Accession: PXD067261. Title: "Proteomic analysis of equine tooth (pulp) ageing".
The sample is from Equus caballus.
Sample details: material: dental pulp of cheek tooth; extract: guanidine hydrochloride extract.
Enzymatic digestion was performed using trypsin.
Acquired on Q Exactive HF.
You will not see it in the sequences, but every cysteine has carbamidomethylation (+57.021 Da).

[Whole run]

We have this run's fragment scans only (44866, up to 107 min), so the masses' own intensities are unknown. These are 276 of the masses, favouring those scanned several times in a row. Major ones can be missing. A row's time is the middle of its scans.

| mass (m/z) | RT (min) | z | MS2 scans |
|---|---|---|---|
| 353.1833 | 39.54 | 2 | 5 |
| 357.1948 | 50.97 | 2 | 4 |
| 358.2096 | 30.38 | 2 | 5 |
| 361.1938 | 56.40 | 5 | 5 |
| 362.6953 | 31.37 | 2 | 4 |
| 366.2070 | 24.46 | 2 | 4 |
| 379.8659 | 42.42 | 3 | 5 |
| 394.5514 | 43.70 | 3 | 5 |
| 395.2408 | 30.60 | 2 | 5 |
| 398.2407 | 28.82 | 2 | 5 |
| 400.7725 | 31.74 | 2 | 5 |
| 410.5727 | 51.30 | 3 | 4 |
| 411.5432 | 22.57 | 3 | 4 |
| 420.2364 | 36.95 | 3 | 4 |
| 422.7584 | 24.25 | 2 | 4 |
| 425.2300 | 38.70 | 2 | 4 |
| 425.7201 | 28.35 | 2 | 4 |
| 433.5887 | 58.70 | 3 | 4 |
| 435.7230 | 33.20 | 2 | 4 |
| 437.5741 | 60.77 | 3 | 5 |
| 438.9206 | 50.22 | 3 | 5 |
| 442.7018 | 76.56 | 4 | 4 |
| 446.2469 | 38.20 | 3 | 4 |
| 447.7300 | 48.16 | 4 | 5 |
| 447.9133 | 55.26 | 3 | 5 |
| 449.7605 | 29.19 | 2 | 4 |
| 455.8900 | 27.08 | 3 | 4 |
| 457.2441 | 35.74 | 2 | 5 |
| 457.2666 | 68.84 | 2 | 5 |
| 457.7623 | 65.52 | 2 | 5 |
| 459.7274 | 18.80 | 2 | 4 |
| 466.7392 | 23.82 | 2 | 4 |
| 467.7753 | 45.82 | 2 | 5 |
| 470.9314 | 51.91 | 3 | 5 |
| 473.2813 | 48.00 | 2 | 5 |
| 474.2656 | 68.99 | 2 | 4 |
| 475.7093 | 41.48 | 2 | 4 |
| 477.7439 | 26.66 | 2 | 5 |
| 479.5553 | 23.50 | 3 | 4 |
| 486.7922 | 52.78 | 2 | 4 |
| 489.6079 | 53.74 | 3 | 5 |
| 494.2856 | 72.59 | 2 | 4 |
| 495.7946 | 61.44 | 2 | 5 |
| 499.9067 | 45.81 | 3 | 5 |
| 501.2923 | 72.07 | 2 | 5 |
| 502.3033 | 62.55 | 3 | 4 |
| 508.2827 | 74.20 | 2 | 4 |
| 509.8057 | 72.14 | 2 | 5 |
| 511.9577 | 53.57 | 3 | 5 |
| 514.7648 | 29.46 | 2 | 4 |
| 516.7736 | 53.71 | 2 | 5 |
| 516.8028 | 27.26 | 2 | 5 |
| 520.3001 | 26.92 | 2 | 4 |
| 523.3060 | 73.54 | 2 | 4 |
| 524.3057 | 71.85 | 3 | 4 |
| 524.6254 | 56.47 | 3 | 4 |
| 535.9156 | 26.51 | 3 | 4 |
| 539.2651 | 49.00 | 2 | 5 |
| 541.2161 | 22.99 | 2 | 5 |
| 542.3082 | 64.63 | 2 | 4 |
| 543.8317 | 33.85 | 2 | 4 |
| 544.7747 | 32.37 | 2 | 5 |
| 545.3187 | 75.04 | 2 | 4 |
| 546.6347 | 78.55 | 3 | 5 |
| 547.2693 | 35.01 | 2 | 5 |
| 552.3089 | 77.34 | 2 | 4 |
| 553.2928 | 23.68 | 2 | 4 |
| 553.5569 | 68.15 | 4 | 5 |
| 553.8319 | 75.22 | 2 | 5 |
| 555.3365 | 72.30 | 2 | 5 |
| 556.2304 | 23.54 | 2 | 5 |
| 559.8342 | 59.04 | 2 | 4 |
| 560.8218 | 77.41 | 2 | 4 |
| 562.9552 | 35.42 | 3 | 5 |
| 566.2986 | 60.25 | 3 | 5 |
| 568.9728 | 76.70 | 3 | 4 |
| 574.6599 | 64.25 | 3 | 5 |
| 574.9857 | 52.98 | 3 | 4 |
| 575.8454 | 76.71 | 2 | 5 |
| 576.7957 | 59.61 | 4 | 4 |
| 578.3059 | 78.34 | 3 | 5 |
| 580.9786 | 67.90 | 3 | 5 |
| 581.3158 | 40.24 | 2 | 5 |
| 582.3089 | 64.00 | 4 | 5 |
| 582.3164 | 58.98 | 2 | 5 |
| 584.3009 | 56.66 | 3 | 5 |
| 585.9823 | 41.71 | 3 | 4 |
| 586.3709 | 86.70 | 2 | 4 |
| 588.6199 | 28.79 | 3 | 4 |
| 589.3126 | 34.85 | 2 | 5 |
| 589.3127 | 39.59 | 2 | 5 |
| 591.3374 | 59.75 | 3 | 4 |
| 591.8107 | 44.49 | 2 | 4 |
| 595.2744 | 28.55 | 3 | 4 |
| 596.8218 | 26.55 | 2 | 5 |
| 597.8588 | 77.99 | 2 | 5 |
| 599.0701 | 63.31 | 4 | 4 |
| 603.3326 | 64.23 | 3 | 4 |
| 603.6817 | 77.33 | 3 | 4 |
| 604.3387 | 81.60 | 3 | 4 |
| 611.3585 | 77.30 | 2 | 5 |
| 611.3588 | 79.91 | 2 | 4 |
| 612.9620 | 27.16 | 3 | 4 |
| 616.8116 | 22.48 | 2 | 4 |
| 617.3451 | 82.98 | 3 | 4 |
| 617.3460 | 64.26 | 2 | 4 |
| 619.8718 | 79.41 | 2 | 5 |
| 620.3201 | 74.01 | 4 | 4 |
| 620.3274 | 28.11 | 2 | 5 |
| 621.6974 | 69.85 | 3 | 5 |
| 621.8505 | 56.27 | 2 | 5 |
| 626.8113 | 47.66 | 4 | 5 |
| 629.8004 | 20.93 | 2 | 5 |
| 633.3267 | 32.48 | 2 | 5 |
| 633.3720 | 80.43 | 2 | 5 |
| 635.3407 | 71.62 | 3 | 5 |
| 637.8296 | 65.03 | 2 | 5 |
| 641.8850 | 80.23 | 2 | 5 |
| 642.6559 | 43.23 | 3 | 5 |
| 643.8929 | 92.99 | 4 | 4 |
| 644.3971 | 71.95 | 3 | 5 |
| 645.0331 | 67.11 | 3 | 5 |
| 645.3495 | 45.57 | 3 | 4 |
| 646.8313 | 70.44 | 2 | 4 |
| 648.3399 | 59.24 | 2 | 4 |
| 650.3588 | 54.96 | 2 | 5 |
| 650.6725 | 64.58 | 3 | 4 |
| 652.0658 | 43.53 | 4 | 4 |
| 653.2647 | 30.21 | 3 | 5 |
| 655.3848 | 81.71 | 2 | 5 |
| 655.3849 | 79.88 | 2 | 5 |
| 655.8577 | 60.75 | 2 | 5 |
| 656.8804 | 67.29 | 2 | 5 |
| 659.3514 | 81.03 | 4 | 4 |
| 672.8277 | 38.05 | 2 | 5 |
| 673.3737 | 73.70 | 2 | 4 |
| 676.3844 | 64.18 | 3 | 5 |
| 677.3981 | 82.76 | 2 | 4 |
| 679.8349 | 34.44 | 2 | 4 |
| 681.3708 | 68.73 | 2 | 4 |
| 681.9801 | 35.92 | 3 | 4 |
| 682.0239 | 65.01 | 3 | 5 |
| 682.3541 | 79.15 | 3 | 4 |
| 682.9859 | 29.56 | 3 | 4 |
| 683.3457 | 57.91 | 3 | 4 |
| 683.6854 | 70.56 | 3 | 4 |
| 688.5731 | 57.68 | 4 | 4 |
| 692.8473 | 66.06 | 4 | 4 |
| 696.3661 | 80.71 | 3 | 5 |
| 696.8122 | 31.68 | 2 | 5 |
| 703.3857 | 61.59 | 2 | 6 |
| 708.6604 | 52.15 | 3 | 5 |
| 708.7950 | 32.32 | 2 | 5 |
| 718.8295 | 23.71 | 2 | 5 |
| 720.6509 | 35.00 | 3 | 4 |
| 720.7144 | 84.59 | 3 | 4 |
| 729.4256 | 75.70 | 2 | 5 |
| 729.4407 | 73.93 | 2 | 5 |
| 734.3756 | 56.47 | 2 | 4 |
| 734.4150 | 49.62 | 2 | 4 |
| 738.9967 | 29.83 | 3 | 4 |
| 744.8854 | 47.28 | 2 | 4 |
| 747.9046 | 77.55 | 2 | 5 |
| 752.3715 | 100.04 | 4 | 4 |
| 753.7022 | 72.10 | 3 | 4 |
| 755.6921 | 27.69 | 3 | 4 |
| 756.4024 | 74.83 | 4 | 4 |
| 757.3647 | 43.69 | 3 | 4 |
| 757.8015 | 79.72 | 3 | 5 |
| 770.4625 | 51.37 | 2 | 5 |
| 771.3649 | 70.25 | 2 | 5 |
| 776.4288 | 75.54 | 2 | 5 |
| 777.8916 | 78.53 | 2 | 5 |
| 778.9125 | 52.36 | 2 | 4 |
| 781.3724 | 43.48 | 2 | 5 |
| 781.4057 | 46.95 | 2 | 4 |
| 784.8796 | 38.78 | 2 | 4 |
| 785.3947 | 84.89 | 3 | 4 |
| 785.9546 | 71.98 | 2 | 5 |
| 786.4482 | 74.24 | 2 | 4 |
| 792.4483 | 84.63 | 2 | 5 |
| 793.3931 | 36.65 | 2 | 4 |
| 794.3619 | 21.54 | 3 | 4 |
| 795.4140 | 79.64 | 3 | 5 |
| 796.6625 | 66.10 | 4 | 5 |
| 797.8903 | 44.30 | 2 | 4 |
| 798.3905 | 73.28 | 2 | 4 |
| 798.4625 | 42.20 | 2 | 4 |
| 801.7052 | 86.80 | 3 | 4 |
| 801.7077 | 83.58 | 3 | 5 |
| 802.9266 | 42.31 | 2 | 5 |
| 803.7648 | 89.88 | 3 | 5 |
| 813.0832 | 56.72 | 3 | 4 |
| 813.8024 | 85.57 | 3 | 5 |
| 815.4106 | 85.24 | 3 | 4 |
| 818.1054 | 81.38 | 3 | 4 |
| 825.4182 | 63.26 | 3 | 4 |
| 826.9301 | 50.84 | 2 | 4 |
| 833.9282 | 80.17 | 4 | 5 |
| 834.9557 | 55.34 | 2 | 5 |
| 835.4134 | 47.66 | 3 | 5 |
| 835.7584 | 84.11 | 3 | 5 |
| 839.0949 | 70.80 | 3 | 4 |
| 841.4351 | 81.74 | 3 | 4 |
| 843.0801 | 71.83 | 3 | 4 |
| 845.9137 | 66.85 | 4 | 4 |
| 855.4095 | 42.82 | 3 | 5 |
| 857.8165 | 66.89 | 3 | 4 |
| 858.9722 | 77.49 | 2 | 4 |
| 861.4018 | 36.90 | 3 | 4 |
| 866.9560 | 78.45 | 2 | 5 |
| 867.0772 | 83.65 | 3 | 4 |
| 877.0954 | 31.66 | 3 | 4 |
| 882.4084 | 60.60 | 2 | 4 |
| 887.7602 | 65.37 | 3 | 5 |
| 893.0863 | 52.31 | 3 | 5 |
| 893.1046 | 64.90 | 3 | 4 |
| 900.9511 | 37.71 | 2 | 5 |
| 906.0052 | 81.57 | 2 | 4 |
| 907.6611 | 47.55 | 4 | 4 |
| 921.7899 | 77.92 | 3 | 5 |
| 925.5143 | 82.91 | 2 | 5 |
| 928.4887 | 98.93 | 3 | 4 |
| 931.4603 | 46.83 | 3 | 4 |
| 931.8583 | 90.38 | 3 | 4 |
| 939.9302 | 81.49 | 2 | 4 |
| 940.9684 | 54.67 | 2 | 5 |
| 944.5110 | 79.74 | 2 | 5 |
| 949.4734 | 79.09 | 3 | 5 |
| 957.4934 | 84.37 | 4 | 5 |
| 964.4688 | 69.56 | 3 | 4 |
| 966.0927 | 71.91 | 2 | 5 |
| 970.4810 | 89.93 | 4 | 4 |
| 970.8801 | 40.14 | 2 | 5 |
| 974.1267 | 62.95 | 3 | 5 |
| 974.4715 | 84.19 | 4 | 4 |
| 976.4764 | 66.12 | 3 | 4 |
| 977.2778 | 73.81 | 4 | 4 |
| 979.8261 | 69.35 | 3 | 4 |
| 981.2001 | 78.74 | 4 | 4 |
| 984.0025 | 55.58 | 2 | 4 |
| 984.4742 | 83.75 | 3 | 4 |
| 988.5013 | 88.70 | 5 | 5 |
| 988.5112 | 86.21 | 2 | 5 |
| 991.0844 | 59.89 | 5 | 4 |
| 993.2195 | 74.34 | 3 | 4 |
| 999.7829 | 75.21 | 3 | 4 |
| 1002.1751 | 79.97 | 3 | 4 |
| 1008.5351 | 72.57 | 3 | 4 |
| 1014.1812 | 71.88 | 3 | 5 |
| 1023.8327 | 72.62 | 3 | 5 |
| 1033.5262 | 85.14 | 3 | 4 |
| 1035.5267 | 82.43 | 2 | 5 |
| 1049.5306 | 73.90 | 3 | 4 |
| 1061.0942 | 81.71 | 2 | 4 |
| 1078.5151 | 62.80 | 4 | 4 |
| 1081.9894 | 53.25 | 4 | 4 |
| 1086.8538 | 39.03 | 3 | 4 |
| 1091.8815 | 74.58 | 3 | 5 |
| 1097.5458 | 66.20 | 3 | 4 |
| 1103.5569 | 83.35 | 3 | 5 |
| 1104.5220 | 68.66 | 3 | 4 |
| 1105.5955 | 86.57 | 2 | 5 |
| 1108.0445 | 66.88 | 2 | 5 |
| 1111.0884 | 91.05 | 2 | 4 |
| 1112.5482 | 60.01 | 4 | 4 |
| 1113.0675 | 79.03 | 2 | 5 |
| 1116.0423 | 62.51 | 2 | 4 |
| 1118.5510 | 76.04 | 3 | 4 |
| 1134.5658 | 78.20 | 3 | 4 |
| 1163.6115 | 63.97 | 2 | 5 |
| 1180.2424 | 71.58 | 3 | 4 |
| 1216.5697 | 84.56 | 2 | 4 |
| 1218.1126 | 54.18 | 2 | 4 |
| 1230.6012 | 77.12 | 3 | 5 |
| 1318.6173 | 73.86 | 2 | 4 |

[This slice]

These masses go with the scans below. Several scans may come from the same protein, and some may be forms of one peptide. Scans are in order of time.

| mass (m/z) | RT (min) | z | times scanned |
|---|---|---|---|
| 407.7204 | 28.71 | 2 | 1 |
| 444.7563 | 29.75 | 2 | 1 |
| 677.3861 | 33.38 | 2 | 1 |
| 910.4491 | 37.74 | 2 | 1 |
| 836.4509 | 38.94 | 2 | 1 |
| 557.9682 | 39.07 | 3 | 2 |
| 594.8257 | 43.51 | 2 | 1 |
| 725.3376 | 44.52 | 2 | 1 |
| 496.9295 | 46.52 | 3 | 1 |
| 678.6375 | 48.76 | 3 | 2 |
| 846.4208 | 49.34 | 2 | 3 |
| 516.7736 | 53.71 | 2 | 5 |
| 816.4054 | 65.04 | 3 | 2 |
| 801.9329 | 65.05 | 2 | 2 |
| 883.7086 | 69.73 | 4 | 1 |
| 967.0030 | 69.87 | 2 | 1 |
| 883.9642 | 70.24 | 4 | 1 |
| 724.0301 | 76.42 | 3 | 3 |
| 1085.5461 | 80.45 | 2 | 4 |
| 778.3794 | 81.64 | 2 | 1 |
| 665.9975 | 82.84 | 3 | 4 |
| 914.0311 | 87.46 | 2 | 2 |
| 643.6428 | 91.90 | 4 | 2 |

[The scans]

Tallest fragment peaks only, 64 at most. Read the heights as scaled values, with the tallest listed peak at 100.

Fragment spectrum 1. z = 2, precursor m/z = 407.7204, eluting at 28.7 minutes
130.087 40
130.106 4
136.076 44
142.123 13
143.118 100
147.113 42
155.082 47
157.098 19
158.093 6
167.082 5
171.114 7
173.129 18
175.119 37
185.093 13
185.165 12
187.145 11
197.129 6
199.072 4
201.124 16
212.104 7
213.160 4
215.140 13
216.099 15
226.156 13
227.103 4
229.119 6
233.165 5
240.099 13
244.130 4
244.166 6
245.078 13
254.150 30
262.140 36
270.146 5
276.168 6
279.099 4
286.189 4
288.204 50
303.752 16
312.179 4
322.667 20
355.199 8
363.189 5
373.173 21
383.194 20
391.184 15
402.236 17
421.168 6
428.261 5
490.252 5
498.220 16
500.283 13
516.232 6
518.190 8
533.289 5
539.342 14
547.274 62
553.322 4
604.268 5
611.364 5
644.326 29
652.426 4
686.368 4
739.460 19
ID: GIPGVEDK (firm, 99%)
What each peak is: y1-NH3 = 130.087 | a2 = 143.118 | y1 = 147.113 | b2 = 171.114 | y2-H2O = 244.130 | int PGV = 254.150 | y2 = 262.140 | y6^2+ = 322.667 | y3-H2O = 373.173 | int PGVE = 383.194 | y3 = 391.184 | y4 = 490.252 | int PGVED = 498.220 | y5 = 547.274 | y6 = 644.326

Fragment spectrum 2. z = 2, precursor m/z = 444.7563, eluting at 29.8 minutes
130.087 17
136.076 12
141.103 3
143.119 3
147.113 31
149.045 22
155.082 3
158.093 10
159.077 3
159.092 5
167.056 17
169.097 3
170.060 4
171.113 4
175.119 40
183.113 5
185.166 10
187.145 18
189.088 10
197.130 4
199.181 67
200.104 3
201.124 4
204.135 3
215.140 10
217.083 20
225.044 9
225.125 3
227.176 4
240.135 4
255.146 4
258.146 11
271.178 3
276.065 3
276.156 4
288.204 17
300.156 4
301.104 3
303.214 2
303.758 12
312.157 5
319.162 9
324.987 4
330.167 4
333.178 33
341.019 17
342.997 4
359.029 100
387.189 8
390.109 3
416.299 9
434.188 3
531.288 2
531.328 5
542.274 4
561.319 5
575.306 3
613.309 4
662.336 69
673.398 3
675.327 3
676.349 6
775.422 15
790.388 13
ID: IISELGEK (firm, 99%)
What each peak is: y1-NH3 = 130.087 | y1 = 147.113 | a2 = 199.181 | b2 = 227.176 | y2-H2O = 258.146 | y2 = 276.156 | int ELG = 300.156 | int ISE-H2O = 312.157 | int ISE = 330.167 | y3 = 333.178 | int SELG = 387.189 | y5 = 575.306 | y6 = 662.336 | y7 = 775.422

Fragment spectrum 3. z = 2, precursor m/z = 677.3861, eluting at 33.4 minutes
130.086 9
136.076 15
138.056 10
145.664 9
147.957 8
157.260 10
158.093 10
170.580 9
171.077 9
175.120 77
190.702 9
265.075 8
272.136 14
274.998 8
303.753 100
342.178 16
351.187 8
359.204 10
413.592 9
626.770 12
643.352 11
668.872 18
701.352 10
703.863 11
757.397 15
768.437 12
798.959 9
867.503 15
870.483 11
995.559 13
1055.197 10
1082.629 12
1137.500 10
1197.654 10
ID: RDVLLNGVQPSR (firm, 99%)
What each peak is: y1-NH3 = 158.093 | y1 = 175.120 | b2 = 272.136 | y3-NH3 = 342.178 | y3 = 359.204 | y6 = 643.352 | parent-NH3^2+ = 668.872 | y7 = 757.397 | b7 = 768.437 | b8 = 867.503 | y8 = 870.483 | b9 = 995.559 | y10 = 1082.629 | y11 = 1197.654

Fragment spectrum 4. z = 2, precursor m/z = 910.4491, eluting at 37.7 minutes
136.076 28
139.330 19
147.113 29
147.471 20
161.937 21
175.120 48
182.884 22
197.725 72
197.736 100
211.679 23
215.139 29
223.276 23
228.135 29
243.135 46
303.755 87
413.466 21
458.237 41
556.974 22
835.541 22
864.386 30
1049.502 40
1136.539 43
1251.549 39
ID: LELNVDSGKEYNPGER (good, 90%)
What each peak is: Imm-Y = 136.076 | y1 = 175.120 | a2 = 215.139 | int LN = 228.135 | b2 = 243.135 | y4 = 458.237 | y7 = 864.386 | y9 = 1049.502 | y10 = 1136.539

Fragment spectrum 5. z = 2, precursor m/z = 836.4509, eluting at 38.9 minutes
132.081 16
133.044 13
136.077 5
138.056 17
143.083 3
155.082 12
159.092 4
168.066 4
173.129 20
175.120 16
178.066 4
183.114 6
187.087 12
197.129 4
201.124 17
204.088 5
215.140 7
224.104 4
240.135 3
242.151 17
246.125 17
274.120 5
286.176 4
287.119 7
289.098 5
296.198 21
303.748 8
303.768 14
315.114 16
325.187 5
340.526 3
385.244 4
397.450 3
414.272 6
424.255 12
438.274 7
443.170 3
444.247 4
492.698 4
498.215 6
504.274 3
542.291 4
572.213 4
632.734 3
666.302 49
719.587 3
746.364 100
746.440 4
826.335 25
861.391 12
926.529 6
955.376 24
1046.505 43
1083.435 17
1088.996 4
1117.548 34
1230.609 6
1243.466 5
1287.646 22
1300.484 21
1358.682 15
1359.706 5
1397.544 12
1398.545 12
ID: VTIAGLAGKDPVQCSR (firm, 99%)
What each peak is: Imm-C(cam) = 133.044 | a2 = 173.129 | y1 = 175.120 | b2-H2O = 183.114 | int PV = 197.129 | b2 = 201.124 | int TI = 215.140 | int IAG = 242.151 | int TIA = 286.176 | int QC = 289.098 | b3-H2O = 296.198 | int PVQ = 325.187 | b4 = 385.244 | b5-H2O = 424.255 | y6 = 746.364 | y7 = 861.391 | b10 = 926.529 | y9 = 1046.505 | y10 = 1117.548 | y11 = 1230.609 | y12 = 1287.646 | y13 = 1358.682

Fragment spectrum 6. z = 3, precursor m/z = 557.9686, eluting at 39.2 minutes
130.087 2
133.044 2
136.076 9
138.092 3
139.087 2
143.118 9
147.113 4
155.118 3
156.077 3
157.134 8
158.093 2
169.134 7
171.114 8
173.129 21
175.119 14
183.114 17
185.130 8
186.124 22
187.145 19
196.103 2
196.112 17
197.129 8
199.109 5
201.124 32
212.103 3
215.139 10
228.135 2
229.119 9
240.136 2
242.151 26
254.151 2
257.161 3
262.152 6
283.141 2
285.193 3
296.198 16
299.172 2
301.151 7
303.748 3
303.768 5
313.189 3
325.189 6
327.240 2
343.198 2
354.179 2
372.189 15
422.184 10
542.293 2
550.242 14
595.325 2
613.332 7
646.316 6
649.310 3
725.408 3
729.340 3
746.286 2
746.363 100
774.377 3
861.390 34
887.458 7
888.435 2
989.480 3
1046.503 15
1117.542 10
Same neutral mass as scan 5, in a different charge state and at about the same time. The peaks in common include that scan's b2, y1, y6, y7, y9 and y10.
ID: VTIAGLAGKDPVQCSR (firm, 99%)
What each peak is: Imm-C(cam) = 133.044 | int GL-CO = 143.118 | int IA-CO = 157.134 | y1-NH3 = 158.093 | int PV-CO = 169.134 | int GL = 171.114 | a2 = 173.129 | y1 = 175.119 | b2-H2O = 183.114 | int IA = 185.130 | int GK = 186.124 | int TI-CO = 187.145 | int PV = 197.129 | b2 = 201.124 | int TI = 215.139 | int VQ = 228.135 | int IAG = 242.151 | int AGK = 257.161 | y2 = 262.152 | b3-H2O = 296.198 | int GLAG = 299.172 | int GKD = 301.151 | int AGLA = 313.189 | int PVQ = 325.189 | int TIAG = 343.198 | int AGKD = 372.189 | y3 = 422.184 | y4 = 550.242 | y5 = 649.310 | y6-NH3 = 729.340 | y6 = 746.363 | y7 = 861.390 | y8 = 989.480 | y9 = 1046.503 | y10 = 1117.542

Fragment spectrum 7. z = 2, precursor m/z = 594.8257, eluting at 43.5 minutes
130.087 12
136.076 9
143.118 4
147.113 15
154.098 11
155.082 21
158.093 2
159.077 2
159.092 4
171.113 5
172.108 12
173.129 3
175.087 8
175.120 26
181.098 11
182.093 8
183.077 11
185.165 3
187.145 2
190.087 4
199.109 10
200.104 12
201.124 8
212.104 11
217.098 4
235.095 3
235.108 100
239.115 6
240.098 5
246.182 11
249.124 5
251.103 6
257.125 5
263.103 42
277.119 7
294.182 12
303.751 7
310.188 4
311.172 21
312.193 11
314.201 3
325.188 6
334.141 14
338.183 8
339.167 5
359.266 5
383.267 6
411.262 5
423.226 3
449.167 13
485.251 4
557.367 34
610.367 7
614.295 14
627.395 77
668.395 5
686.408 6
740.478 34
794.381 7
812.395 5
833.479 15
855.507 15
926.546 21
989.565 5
ID: DFADIPNLKR (firm, 99%)
What each peak is: y1-NH3 = 158.093 | y1 = 175.120 | int PN = 212.104 | a2 = 235.108 | b2 = 263.103 | y5^2+ = 314.201 | int IPN = 325.188 | b3 = 334.141 | b4 = 449.167 | y5-NH3 = 610.367 | y5 = 627.395 | y6 = 740.478 | y7 = 855.507 | y8 = 926.546

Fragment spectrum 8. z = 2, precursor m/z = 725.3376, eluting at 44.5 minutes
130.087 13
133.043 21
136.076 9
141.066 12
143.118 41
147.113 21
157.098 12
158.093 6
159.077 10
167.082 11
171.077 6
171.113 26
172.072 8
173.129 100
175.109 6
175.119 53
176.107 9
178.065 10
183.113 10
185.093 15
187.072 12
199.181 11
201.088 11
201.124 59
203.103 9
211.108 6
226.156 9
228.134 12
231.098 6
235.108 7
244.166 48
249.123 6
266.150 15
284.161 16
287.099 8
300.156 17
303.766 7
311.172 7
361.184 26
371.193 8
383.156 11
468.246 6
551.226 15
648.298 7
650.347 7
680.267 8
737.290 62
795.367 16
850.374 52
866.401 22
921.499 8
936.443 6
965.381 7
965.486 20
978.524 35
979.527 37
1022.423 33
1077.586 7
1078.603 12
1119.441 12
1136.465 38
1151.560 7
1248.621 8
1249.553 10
ID: SLLNGDIGECTDR (firm, 99%)
What each peak is: Imm-C(cam) = 133.043 | int IG-CO = 143.118 | y1-NH3 = 158.093 | int GE-CO = 159.077 | int IG = 171.113 | int NG = 172.072 | a2 = 173.129 | y1 = 175.119 | b2-H2O = 183.113 | int GE = 187.072 | b2 = 201.124 | int LN = 228.134 | int NGD = 287.099 | b5-NH3 = 468.246 | y4 = 551.226 | y5 = 680.267 | y6 = 737.290 | y7 = 850.374 | y9 = 1022.423 | y10-NH3 = 1119.441 | y10 = 1136.465 | y11 = 1249.553
Another precursor seems to contribute: TTPSVVAFTADGER (2+), giving b2 = 203.103 | b3 = 300.156 | y3 = 361.184 | y6 = 648.298 | y7 = 795.367 | y8 = 866.401 | y12 = 1248.621

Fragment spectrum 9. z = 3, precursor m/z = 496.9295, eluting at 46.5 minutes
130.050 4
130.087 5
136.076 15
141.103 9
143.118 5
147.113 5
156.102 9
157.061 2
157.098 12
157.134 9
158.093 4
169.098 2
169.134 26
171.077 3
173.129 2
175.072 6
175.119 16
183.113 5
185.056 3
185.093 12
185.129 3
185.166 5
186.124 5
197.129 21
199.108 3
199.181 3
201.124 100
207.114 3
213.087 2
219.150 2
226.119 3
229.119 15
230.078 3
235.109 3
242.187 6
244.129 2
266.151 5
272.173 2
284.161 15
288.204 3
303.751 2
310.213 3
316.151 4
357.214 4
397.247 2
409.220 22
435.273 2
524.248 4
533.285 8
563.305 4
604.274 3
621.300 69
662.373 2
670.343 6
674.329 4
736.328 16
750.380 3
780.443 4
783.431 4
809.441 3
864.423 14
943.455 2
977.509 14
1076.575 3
ID: ITRPDSGHLYAMK (good, 90%)
What each peak is: y1-NH3 = 130.087 | Imm-Y = 136.076 | y1 = 147.113 | b3^2+ = 186.124 | b2-H2O = 197.129 | b6 = 670.343 | b8 = 864.423 | b9 = 977.509

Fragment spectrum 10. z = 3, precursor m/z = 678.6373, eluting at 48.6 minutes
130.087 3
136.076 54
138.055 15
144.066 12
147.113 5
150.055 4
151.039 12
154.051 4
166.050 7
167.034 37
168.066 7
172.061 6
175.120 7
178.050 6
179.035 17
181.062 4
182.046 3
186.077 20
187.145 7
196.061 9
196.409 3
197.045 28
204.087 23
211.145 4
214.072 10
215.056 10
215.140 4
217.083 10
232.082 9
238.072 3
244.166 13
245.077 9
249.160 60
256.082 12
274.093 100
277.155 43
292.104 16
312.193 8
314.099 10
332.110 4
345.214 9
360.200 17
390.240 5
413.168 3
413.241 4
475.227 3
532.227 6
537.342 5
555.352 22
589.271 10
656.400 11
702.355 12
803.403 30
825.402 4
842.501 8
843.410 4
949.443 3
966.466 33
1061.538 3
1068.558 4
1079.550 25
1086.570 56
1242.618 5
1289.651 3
ID: DESVTPLTPK, carrying O-linked sugar of composition HexNAc1Hex1NeuAc2 (+947.323 Da) at an undetermined site (good, 90%)
What each peak is: y1-NH3 = 130.087 | HexNAc fragment = 138.055 | HexNAc fragment = 144.066 | y1 = 147.113 | HexNAc-2H2O = 168.066 | HexNAc-H2O = 186.077 | int LT-CO = 187.145 | HexNAc = 204.087 | int PL = 211.145 | int LT = 215.140 | a2 = 217.083 | y2 = 244.166 | b2 = 245.077 | NeuAc-H2O = 274.093 | NeuAc = 292.104 | int TPL = 312.193 | b3-H2O = 314.099 | b3 = 332.110 | y3 = 345.214 | b4-H2O = 413.168 | y8-NH3^2+ = 413.241 | b5 = 532.227 | y5-H2O = 537.342 | y5 = 555.352 | y6 = 656.400 | b8-H2O = 825.402 | y8 = 842.501 | b8 = 843.410 | Y0 = 1086.570 | Y1 = 1289.651

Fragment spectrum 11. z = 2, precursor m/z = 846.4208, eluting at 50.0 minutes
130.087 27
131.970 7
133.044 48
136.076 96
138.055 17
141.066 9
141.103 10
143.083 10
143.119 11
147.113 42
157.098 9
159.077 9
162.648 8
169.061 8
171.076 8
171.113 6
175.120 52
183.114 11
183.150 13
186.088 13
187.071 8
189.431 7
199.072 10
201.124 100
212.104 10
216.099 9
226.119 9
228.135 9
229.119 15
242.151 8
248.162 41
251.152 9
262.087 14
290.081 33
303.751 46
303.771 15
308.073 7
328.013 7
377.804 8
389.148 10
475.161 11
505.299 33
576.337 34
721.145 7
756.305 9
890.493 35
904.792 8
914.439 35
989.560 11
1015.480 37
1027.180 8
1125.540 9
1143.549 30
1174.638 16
ID: DICEGQVNSLAGSITK (firm, 99%)
What each peak is: y1-NH3 = 130.087 | Imm-C(cam) = 133.044 | y1 = 147.113 | a2 = 201.124 | int AGS = 216.099 | b2 = 229.119 | int LAG = 242.151 | y2 = 248.162 | b3 = 389.148 | int CEGQ = 475.161 | y5 = 505.299 | y6 = 576.337 | y9 = 890.493 | y10 = 989.560 | y12 = 1174.638

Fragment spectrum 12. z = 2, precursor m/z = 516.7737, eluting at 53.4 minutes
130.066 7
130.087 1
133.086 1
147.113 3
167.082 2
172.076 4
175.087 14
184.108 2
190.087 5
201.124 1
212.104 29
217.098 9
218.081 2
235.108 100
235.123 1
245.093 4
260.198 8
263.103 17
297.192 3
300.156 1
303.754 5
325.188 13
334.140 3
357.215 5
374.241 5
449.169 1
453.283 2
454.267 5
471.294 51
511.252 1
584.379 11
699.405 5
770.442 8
Relative to scan 7, this peptide measures about 156.10 Da lighter. Recurring here: scan 7's b2, b3 and b4. Shifted by that mass: that scan's y5 to 471.294 (y4 here), y6 to 584.379 (y5 here), y7 to 699.405 (y6 here), y8 to 770.442 (y7 here).
ID: DFADIPNLK (firm, 99%)
What each peak is: y1-NH3 = 130.087 | y1 = 147.113 | int PN-CO = 184.108 | int PN = 212.104 | a2 = 235.108 | b2-H2O = 245.093 | y2 = 260.198 | b2 = 263.103 | int ADI = 300.156 | int IPN = 325.188 | b3 = 334.140 | y3-NH3 = 357.215 | y3 = 374.241 | b4 = 449.169 | y4-H2O = 453.283 | y4-NH3 = 454.267 | y4 = 471.294 | y5 = 584.379 | y6 = 699.405 | y7 = 770.442

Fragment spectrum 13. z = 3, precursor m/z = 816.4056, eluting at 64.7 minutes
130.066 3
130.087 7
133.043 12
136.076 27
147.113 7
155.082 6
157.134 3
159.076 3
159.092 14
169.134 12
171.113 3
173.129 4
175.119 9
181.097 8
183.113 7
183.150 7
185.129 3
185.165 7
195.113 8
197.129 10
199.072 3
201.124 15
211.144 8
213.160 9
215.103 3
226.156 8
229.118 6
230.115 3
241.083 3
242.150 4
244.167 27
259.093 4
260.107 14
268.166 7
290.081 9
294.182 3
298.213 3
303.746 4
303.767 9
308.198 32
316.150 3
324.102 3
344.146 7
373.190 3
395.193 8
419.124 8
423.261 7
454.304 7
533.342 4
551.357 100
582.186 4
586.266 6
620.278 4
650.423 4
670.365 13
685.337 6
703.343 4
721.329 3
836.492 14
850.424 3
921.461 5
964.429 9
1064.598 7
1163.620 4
ID: VCLSGSVYCEEVDIDAVPPLPK (good, 90%)
What each peak is: y1-NH3 = 130.087 | Imm-C(cam) = 133.043 | Imm-Y = 136.076 | y1 = 147.113 | int VP-CO = 169.134 | int AV = 171.113 | int LS-CO = 173.129 | int LS-H2O = 183.113 | int PL-CO = 183.150 | int PP = 195.113 | int VP = 197.129 | int LS = 201.124 | int PL = 211.144 | int VD = 215.103 | y2-H2O = 226.156 | int EV = 229.118 | int EE-H2O = 241.083 | y2 = 244.167 | int EE = 259.093 | b2 = 260.107 | int AVP = 268.166 | int CE = 290.081 | int VPP = 294.182 | int PPL = 308.198 | int YC = 324.102 | int EVD = 344.146 | b3 = 373.190 | int CEE = 419.124 | y4 = 454.304 | y5 = 551.357 | int YCEE = 582.186 | b6-H2O = 586.266 | y6 = 650.423 | b7-H2O = 685.337 | b7 = 703.343 | y8 = 836.492 | y10 = 1064.598

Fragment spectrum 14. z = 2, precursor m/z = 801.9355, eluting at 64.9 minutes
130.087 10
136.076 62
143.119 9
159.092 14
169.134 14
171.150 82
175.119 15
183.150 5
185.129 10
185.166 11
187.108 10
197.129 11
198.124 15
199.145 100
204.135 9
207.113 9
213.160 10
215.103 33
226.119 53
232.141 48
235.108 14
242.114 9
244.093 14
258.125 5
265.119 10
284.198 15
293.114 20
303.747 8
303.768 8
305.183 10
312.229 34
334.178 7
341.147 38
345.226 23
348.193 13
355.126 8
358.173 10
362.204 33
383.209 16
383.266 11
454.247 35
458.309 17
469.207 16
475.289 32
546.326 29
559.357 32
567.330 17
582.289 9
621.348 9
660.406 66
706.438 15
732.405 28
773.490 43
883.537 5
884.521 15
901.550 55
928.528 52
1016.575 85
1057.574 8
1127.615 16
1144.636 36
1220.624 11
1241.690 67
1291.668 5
ID: VDFPQDQLTTLIGR (good, 90%)
What each peak is: y1 = 175.119 | a2 = 187.108 | b2 = 215.103 | y2 = 232.141 | int LIG = 284.198 | a3 = 334.178 | int PQD = 341.147 | y3 = 345.226 | y4 = 458.309 | int PQDQ = 469.207 | y5 = 559.357 | int PQDQL = 582.289 | y11^2+ = 621.348 | y6 = 660.406 | y7 = 773.490 | y8-H2O = 883.537 | y8-NH3 = 884.521 | y8 = 901.550 | y9 = 1016.575 | y10-NH3 = 1127.615 | y10 = 1144.636 | y11 = 1241.690

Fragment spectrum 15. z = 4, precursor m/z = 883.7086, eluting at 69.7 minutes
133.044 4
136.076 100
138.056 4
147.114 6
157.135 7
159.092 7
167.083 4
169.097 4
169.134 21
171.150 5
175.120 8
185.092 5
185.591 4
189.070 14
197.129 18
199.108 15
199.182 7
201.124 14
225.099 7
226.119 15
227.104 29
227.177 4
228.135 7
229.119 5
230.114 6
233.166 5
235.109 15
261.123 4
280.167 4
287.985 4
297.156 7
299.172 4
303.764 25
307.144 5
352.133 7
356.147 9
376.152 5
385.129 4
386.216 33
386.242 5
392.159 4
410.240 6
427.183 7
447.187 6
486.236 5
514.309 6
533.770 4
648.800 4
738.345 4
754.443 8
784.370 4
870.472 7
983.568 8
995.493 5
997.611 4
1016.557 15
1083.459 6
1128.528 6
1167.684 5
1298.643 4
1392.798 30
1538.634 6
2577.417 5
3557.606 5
ID: MGYPEEAPYDAIHVGAAAPVVPQALLDQLKPGGR selected as M+1 (good, 90%)
What each peak is: Imm-Y = 136.076 | y1 = 175.120 | b2 = 189.070 | int VGA = 228.135 | int PQA = 297.156 | int VGAA = 299.172 | b3 = 352.133 | int PEE = 356.147 | int PYD = 376.152 | y4 = 386.216 | int PQAL = 410.240 | int PEEA = 427.183 | int GYPE = 447.187 | y5 = 514.309 | y8 = 870.472 | y9 = 983.568 | y11 = 1167.684 | y13 = 1392.798

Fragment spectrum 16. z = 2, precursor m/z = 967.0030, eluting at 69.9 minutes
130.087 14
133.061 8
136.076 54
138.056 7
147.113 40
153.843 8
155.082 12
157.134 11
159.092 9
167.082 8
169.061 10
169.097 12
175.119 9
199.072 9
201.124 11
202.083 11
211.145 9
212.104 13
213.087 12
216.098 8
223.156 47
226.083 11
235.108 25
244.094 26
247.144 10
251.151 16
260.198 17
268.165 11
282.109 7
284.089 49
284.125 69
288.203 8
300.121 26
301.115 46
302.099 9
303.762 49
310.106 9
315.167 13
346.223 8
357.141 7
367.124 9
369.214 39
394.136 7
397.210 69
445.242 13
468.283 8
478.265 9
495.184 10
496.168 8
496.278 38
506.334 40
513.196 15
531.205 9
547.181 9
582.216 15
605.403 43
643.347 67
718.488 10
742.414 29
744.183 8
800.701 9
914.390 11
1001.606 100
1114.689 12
ID: EGDQTSSNIPADIVFVLK (firm, 99%)
What each peak is: y1-NH3 = 130.087 | y1 = 147.113 | b2-H2O = 169.061 | y2 = 260.198 | b3-H2O = 284.089 | int PAD = 284.125 | int GDQ = 301.115 | b3 = 302.099 | int SNI = 315.167 | int IPAD = 397.210 | int PADIV = 496.278 | y4 = 506.334 | b5-H2O = 513.196 | b5 = 531.205 | y5 = 605.403 | int PADIVF = 643.347 | y6 = 718.488 | b9-H2O = 914.390 | y9 = 1001.606 | y10 = 1114.689

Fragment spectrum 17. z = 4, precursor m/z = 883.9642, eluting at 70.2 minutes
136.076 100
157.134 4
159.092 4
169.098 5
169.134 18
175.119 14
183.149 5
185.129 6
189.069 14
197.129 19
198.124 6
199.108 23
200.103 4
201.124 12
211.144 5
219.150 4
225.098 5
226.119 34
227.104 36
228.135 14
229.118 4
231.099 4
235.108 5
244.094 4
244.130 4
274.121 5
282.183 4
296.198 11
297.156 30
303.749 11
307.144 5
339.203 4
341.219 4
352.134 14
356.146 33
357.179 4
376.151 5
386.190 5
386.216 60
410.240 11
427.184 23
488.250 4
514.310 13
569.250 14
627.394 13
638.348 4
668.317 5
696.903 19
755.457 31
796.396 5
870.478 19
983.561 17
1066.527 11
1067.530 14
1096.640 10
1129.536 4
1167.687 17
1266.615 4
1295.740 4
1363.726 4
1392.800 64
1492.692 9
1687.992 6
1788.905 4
ID: MGYPEEAPYDAIHVGAAAPVVPQALLDQLKPGGR selected as M+2 (good, 90%)
What each peak is: Imm-Y = 136.076 | int AI-CO = 157.134 | int AP = 169.098 | int PV-CO = 169.134 | y1 = 175.119 | int AI = 185.129 | b2 = 189.069 | int PV = 197.129 | int PQ-CO = 198.124 | int PE-CO = 199.108 | int QA = 200.103 | int LD-CO = 201.124 | int PQ = 226.119 | int PE = 227.104 | int VGA = 228.135 | int LD = 229.118 | int DQ = 244.094 | int PVV = 296.198 | int PQA = 297.156 | int AAPV = 339.203 | b3 = 352.134 | int PEE = 356.146 | int LDQ = 357.179 | int PYD = 376.151 | y4 = 386.216 | int PQAL = 410.240 | int PEEA = 427.184 | y5 = 514.310 | y6 = 627.394 | int PQALLD = 638.348 | y13^2+ = 696.903 | y7 = 755.457 | y8 = 870.478 | y9 = 983.561 | y10 = 1096.640 | y11 = 1167.687 | y12 = 1295.740 | y13 = 1392.800 | y16 = 1687.992

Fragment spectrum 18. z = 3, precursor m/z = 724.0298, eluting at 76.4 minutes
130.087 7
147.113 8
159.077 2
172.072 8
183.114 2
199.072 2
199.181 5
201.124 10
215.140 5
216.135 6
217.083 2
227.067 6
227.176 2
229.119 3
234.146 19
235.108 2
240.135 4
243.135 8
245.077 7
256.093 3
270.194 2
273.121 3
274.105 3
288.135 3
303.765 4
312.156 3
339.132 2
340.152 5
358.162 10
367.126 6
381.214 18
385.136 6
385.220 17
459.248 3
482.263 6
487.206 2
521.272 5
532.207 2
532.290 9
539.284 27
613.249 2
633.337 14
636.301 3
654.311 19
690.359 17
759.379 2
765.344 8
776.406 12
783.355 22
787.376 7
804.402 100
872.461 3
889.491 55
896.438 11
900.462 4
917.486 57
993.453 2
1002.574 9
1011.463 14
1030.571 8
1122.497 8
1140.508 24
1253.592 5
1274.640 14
ID: RLDFTGNLIEDIEDGTFSK (firm, 99%)
What each peak is: y1-NH3 = 130.087 | y1 = 147.113 | int TG = 159.077 | int GN = 172.072 | int LI-CO = 199.181 | int LD-CO = 201.124 | int IE-CO = 215.140 | y2-H2O = 216.135 | int ED-CO = 217.083 | int ED-H2O = 227.067 | int LI = 227.176 | int LD = 229.119 | y2 = 234.146 | int FS = 235.108 | int IE = 243.135 | int ED = 245.077 | int DGT-H2O = 256.093 | b2 = 270.194 | int TGN = 273.121 | int DGT = 274.105 | int IED-H2O = 340.152 | int IED = 358.162 | y3 = 381.214 | b3 = 385.220 | b8^2+ = 459.248 | y4 = 482.263 | int EDIE = 487.206 | y5-H2O = 521.272 | b4 = 532.290 | y5 = 539.284 | b5 = 633.337 | y6-H2O = 636.301 | y6 = 654.311 | b6 = 690.359 | y7-H2O = 765.344 | a7 = 776.406 | y7 = 783.355 | b7-NH3 = 787.376 | b7 = 804.402 | a8 = 889.491 | y8 = 896.438 | b8-NH3 = 900.462 | b8 = 917.486 | y9-H2O = 993.453 | a9 = 1002.574 | y9 = 1011.463 | b9 = 1030.571 | y10-H2O = 1122.497 | y10 = 1140.508 | y11 = 1253.592 | b11 = 1274.640

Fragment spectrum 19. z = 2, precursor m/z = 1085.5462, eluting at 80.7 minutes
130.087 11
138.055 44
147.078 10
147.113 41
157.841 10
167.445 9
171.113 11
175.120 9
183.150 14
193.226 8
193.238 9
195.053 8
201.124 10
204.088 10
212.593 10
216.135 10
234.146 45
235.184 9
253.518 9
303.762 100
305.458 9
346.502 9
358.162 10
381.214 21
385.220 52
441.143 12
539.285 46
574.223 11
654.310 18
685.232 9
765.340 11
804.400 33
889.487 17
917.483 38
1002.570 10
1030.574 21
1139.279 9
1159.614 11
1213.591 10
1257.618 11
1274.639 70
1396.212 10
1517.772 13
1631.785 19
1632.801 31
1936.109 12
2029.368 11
Same neutral mass as scan 18, in a different charge state, but 4 min later. Shared peaks include that scan's b8, b9, b11, y1, y2, y3, y5 and y6.
ID: RLDFTGNLIEDIEDGTFSK (firm, 99%)
What each peak is: y1-NH3 = 130.087 | y1 = 147.113 | y2-H2O = 216.135 | y2 = 234.146 | int IED = 358.162 | y3 = 381.214 | b3 = 385.220 | y5 = 539.285 | y6 = 654.310 | y7-H2O = 765.340 | b7 = 804.400 | a8 = 889.487 | b8 = 917.483 | a9 = 1002.570 | b9 = 1030.574 | b10 = 1159.614 | b11-NH3 = 1257.618 | b11 = 1274.639 | b14 = 1631.785 | b14 iso1 = 1632.801

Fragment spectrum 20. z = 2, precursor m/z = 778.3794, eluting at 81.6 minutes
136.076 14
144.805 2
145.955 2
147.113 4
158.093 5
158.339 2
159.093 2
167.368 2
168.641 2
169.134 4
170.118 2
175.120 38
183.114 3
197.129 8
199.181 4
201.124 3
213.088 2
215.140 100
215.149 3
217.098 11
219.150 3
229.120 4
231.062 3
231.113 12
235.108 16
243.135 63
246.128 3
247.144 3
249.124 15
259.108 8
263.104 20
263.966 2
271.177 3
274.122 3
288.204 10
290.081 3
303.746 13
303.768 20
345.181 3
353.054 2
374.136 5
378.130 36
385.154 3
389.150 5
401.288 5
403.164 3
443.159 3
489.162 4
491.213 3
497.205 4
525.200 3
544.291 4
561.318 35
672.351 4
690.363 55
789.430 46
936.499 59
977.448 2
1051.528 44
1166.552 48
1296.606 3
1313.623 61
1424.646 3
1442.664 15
ID: IEFDDFVECLLR (firm, 99%)
What each peak is: y1-NH3 = 158.093 | y1 = 175.120 | int VE-CO = 201.124 | a2 = 215.140 | int FV-CO = 219.150 | int VE = 229.120 | int DD = 231.062 | int FD-CO = 235.108 | b2 = 243.135 | int CL-CO = 246.128 | int FV = 247.144 | int FD = 263.104 | y2-NH3 = 271.177 | int CL = 274.122 | y2 = 288.204 | int EC = 290.081 | int FDD = 378.130 | int ECL-H2O = 385.154 | int VEC = 389.150 | y3 = 401.288 | int ECL = 403.164 | int DFVE = 491.213 | int FDDF = 525.200 | y4-NH3 = 544.291 | y4 = 561.318 | y5-H2O = 672.351 | y5 = 690.363 | y6 = 789.430 | y7 = 936.499 | y8 = 1051.528 | y9 = 1166.552 | y10-NH3 = 1296.606 | y10 = 1313.623 | y11-H2O = 1424.646 | y11 = 1442.664

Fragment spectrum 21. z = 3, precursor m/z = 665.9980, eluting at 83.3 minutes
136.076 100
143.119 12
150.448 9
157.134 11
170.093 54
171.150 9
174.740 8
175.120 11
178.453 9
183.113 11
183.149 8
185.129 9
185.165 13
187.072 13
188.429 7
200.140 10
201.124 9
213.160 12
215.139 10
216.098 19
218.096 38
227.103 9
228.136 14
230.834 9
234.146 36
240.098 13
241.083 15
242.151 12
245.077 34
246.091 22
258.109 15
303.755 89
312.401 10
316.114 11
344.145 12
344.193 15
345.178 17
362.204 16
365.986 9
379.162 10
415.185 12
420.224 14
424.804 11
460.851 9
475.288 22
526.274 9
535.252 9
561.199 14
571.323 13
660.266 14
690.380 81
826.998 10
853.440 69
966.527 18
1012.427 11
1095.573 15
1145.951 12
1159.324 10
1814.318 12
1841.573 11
ID: NMADEVIQEIYSQIQSK (firm, 99%)
What each peak is: Imm-Y = 136.076 | int VI-CO = 185.165 | int AD = 187.072 | int VI = 213.160 | int SQ = 216.098 | a2 = 218.096 | y2 = 234.146 | int QE-H2O = 240.098 | int IQ = 242.151 | int DE = 245.077 | b2 = 246.091 | int QE = 258.109 | int ADE = 316.114 | int DEV = 344.145 | y3-H2O = 344.193 | y3-NH3 = 345.178 | y3 = 362.204 | int YSQ = 379.162 | int ADEV = 415.185 | y4 = 475.288 | b5 = 561.199 | b6 = 660.266 | y6 = 690.380 | y7 = 853.440 | y8 = 966.527 | y9 = 1095.573

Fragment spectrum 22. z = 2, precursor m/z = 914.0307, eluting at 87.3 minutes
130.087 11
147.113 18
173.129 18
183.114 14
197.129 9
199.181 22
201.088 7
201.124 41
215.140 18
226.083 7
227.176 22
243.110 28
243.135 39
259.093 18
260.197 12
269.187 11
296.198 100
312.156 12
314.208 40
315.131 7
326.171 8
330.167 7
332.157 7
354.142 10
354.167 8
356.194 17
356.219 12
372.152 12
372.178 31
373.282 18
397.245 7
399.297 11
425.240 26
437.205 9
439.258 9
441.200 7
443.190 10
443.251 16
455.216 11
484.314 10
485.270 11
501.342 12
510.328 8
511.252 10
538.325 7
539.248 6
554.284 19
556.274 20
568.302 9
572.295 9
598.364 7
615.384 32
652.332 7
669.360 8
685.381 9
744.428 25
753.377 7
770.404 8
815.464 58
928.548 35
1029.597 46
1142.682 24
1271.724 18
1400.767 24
ID: LSLLEELTLAENQLLK (firm, 99%)
What each peak is: y1-NH3 = 130.087 | y1 = 147.113 | a2 = 173.129 | b2-H2O = 183.114 | int LT-H2O = 197.129 | int LL-CO = 199.181 | int AE = 201.088 | b2 = 201.124 | int LT = 215.140 | int LL = 227.176 | int NQ = 243.110 | int LE = 243.135 | int EE = 259.093 | y2 = 260.197 | b3-H2O = 296.198 | b3 = 314.208 | int AEN = 315.131 | int ENQ-H2O = 354.142 | int LEE-H2O = 354.167 | int NQL = 356.194 | int LLE = 356.219 | int ENQ = 372.152 | int LEE = 372.178 | y3 = 373.282 | int AENQ = 443.190 | int SLLE = 443.251 | y4-NH3 = 484.314 | y4 = 501.342 | b5-H2O = 538.325 | y5 = 615.384 | b6 = 685.381 | y6 = 744.428 | y7 = 815.464 | y8 = 928.548 | y9 = 1029.597 | y10 = 1142.682 | y11 = 1271.724 | y12 = 1400.767

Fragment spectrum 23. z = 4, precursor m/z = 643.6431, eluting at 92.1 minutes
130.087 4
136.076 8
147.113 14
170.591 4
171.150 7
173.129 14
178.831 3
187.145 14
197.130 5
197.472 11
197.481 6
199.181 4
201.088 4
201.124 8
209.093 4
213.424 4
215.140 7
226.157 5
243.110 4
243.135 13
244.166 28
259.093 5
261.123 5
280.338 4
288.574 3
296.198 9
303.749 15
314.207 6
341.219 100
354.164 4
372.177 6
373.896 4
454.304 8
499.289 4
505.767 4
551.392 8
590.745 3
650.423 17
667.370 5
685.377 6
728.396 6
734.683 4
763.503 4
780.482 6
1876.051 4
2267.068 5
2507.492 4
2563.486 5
Compared with scan 22, this peptide measures about 744.50 Da heavier. Recurring here: that scan's b2, b3, b6 and y1.
ID: LSLLEELTLAENQLLKLPVLPPK (good, 90%)
What each peak is: y1-NH3 = 130.087 | y1 = 147.113 | a2 = 173.129 | int LT-CO = 187.145 | int PV = 197.130 | int AE = 201.088 | b2 = 201.124 | int LT = 215.140 | y2-H2O = 226.157 | int NQ = 243.110 | int LE = 243.135 | y2 = 244.166 | int EE = 259.093 | b3-H2O = 296.198 | b3 = 314.207 | y3 = 341.219 | int LEE-H2O = 354.164 | int LEE = 372.177 | y4 = 454.304 | y6 = 650.423 | b6-H2O = 667.370 | b6 = 685.377 | y7 = 763.503 | y14^2+ = 780.482

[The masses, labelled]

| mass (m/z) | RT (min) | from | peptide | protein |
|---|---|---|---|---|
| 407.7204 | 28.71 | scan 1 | GIPGVEDK | TKT |
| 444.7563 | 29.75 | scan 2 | IISELGEK | DLST |
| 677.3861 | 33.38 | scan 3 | RDVLLNGVQPSR | Complement C3 (A0A9L0RG95) |
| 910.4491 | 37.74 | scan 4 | LELNVDSGKEYNPGER | C4a anaphylatoxin (A0A9L0R7H5) |
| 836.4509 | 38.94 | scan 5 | VTIAGLAGKDPVQCSR | PARK7 |
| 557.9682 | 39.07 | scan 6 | VTIAGLAGKDPVQCSR | PARK7 |
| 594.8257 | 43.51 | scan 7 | DFADIPNLKR | OGN |
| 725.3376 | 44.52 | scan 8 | SLLNGDIGECTDR | KNG1 |
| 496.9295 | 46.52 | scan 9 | ITRPDSGHLYAMK | RPS6KA1 |
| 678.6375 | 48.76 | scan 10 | DESVTPLTPK, carrying O-linked sugar of composition HexNAc1Hex1NeuAc2 (+947.323 Da) at an undetermined site | OGN |
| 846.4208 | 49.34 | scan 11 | DICEGQVNSLAGSITK | a variant or close relative of Complement C3 (A0A9L0RG95) |
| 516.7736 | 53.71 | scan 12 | DFADIPNLK | OGN |
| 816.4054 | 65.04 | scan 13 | VCLSGSVYCEEVDIDAVPPLPK | OGN |
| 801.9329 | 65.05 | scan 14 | VDFPQDQLTTLIGR | MDH2 |
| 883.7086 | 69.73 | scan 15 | MGYPEEAPYDAIHVGAAAPVVPQALLDQLKPGGR selected as M+1 | PCMT1 |
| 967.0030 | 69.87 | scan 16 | EGDQTSSNIPADIVFVLK | DNAJB1 |
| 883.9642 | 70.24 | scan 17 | MGYPEEAPYDAIHVGAAAPVVPQALLDQLKPGGR selected as M+2 | PCMT1 |
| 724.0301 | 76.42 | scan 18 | RLDFTGNLIEDIEDGTFSK | OGN |
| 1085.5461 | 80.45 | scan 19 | RLDFTGNLIEDIEDGTFSK | OGN |
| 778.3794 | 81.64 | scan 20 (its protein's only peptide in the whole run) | IEFDDFVECLLR | NADH dehydrogenase [ubiquinone] iron-sulfur protein 5 (A0A9L0T777) (rests on one peptide) |
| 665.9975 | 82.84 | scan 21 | NMADEVIQEIYSQIQSK | TKT |
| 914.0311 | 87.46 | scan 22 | LSLLEELTLAENQLLK | OGN |
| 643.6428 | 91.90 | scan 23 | LSLLEELTLAENQLLKLPVLPPK | OGN |

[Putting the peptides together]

- Scans 1 and 21: 2 peptides of Transketolase (TKT, A0A9L0SW60). These scans cover residues 247-254 and 265-281 of its 706 residues.
- Scans 3 and 11: 2 peptides of Complement C3 (C3, A0A9L0RG95) or of its close relatives.
- Scans 7, 10, 12, 13, 18, 19, 22 and 23: 7 peptides of Mimecan (OGN, F6PVJ6). These scans cover residues 94-103, 116-137 and 156-206 of its 316 residues.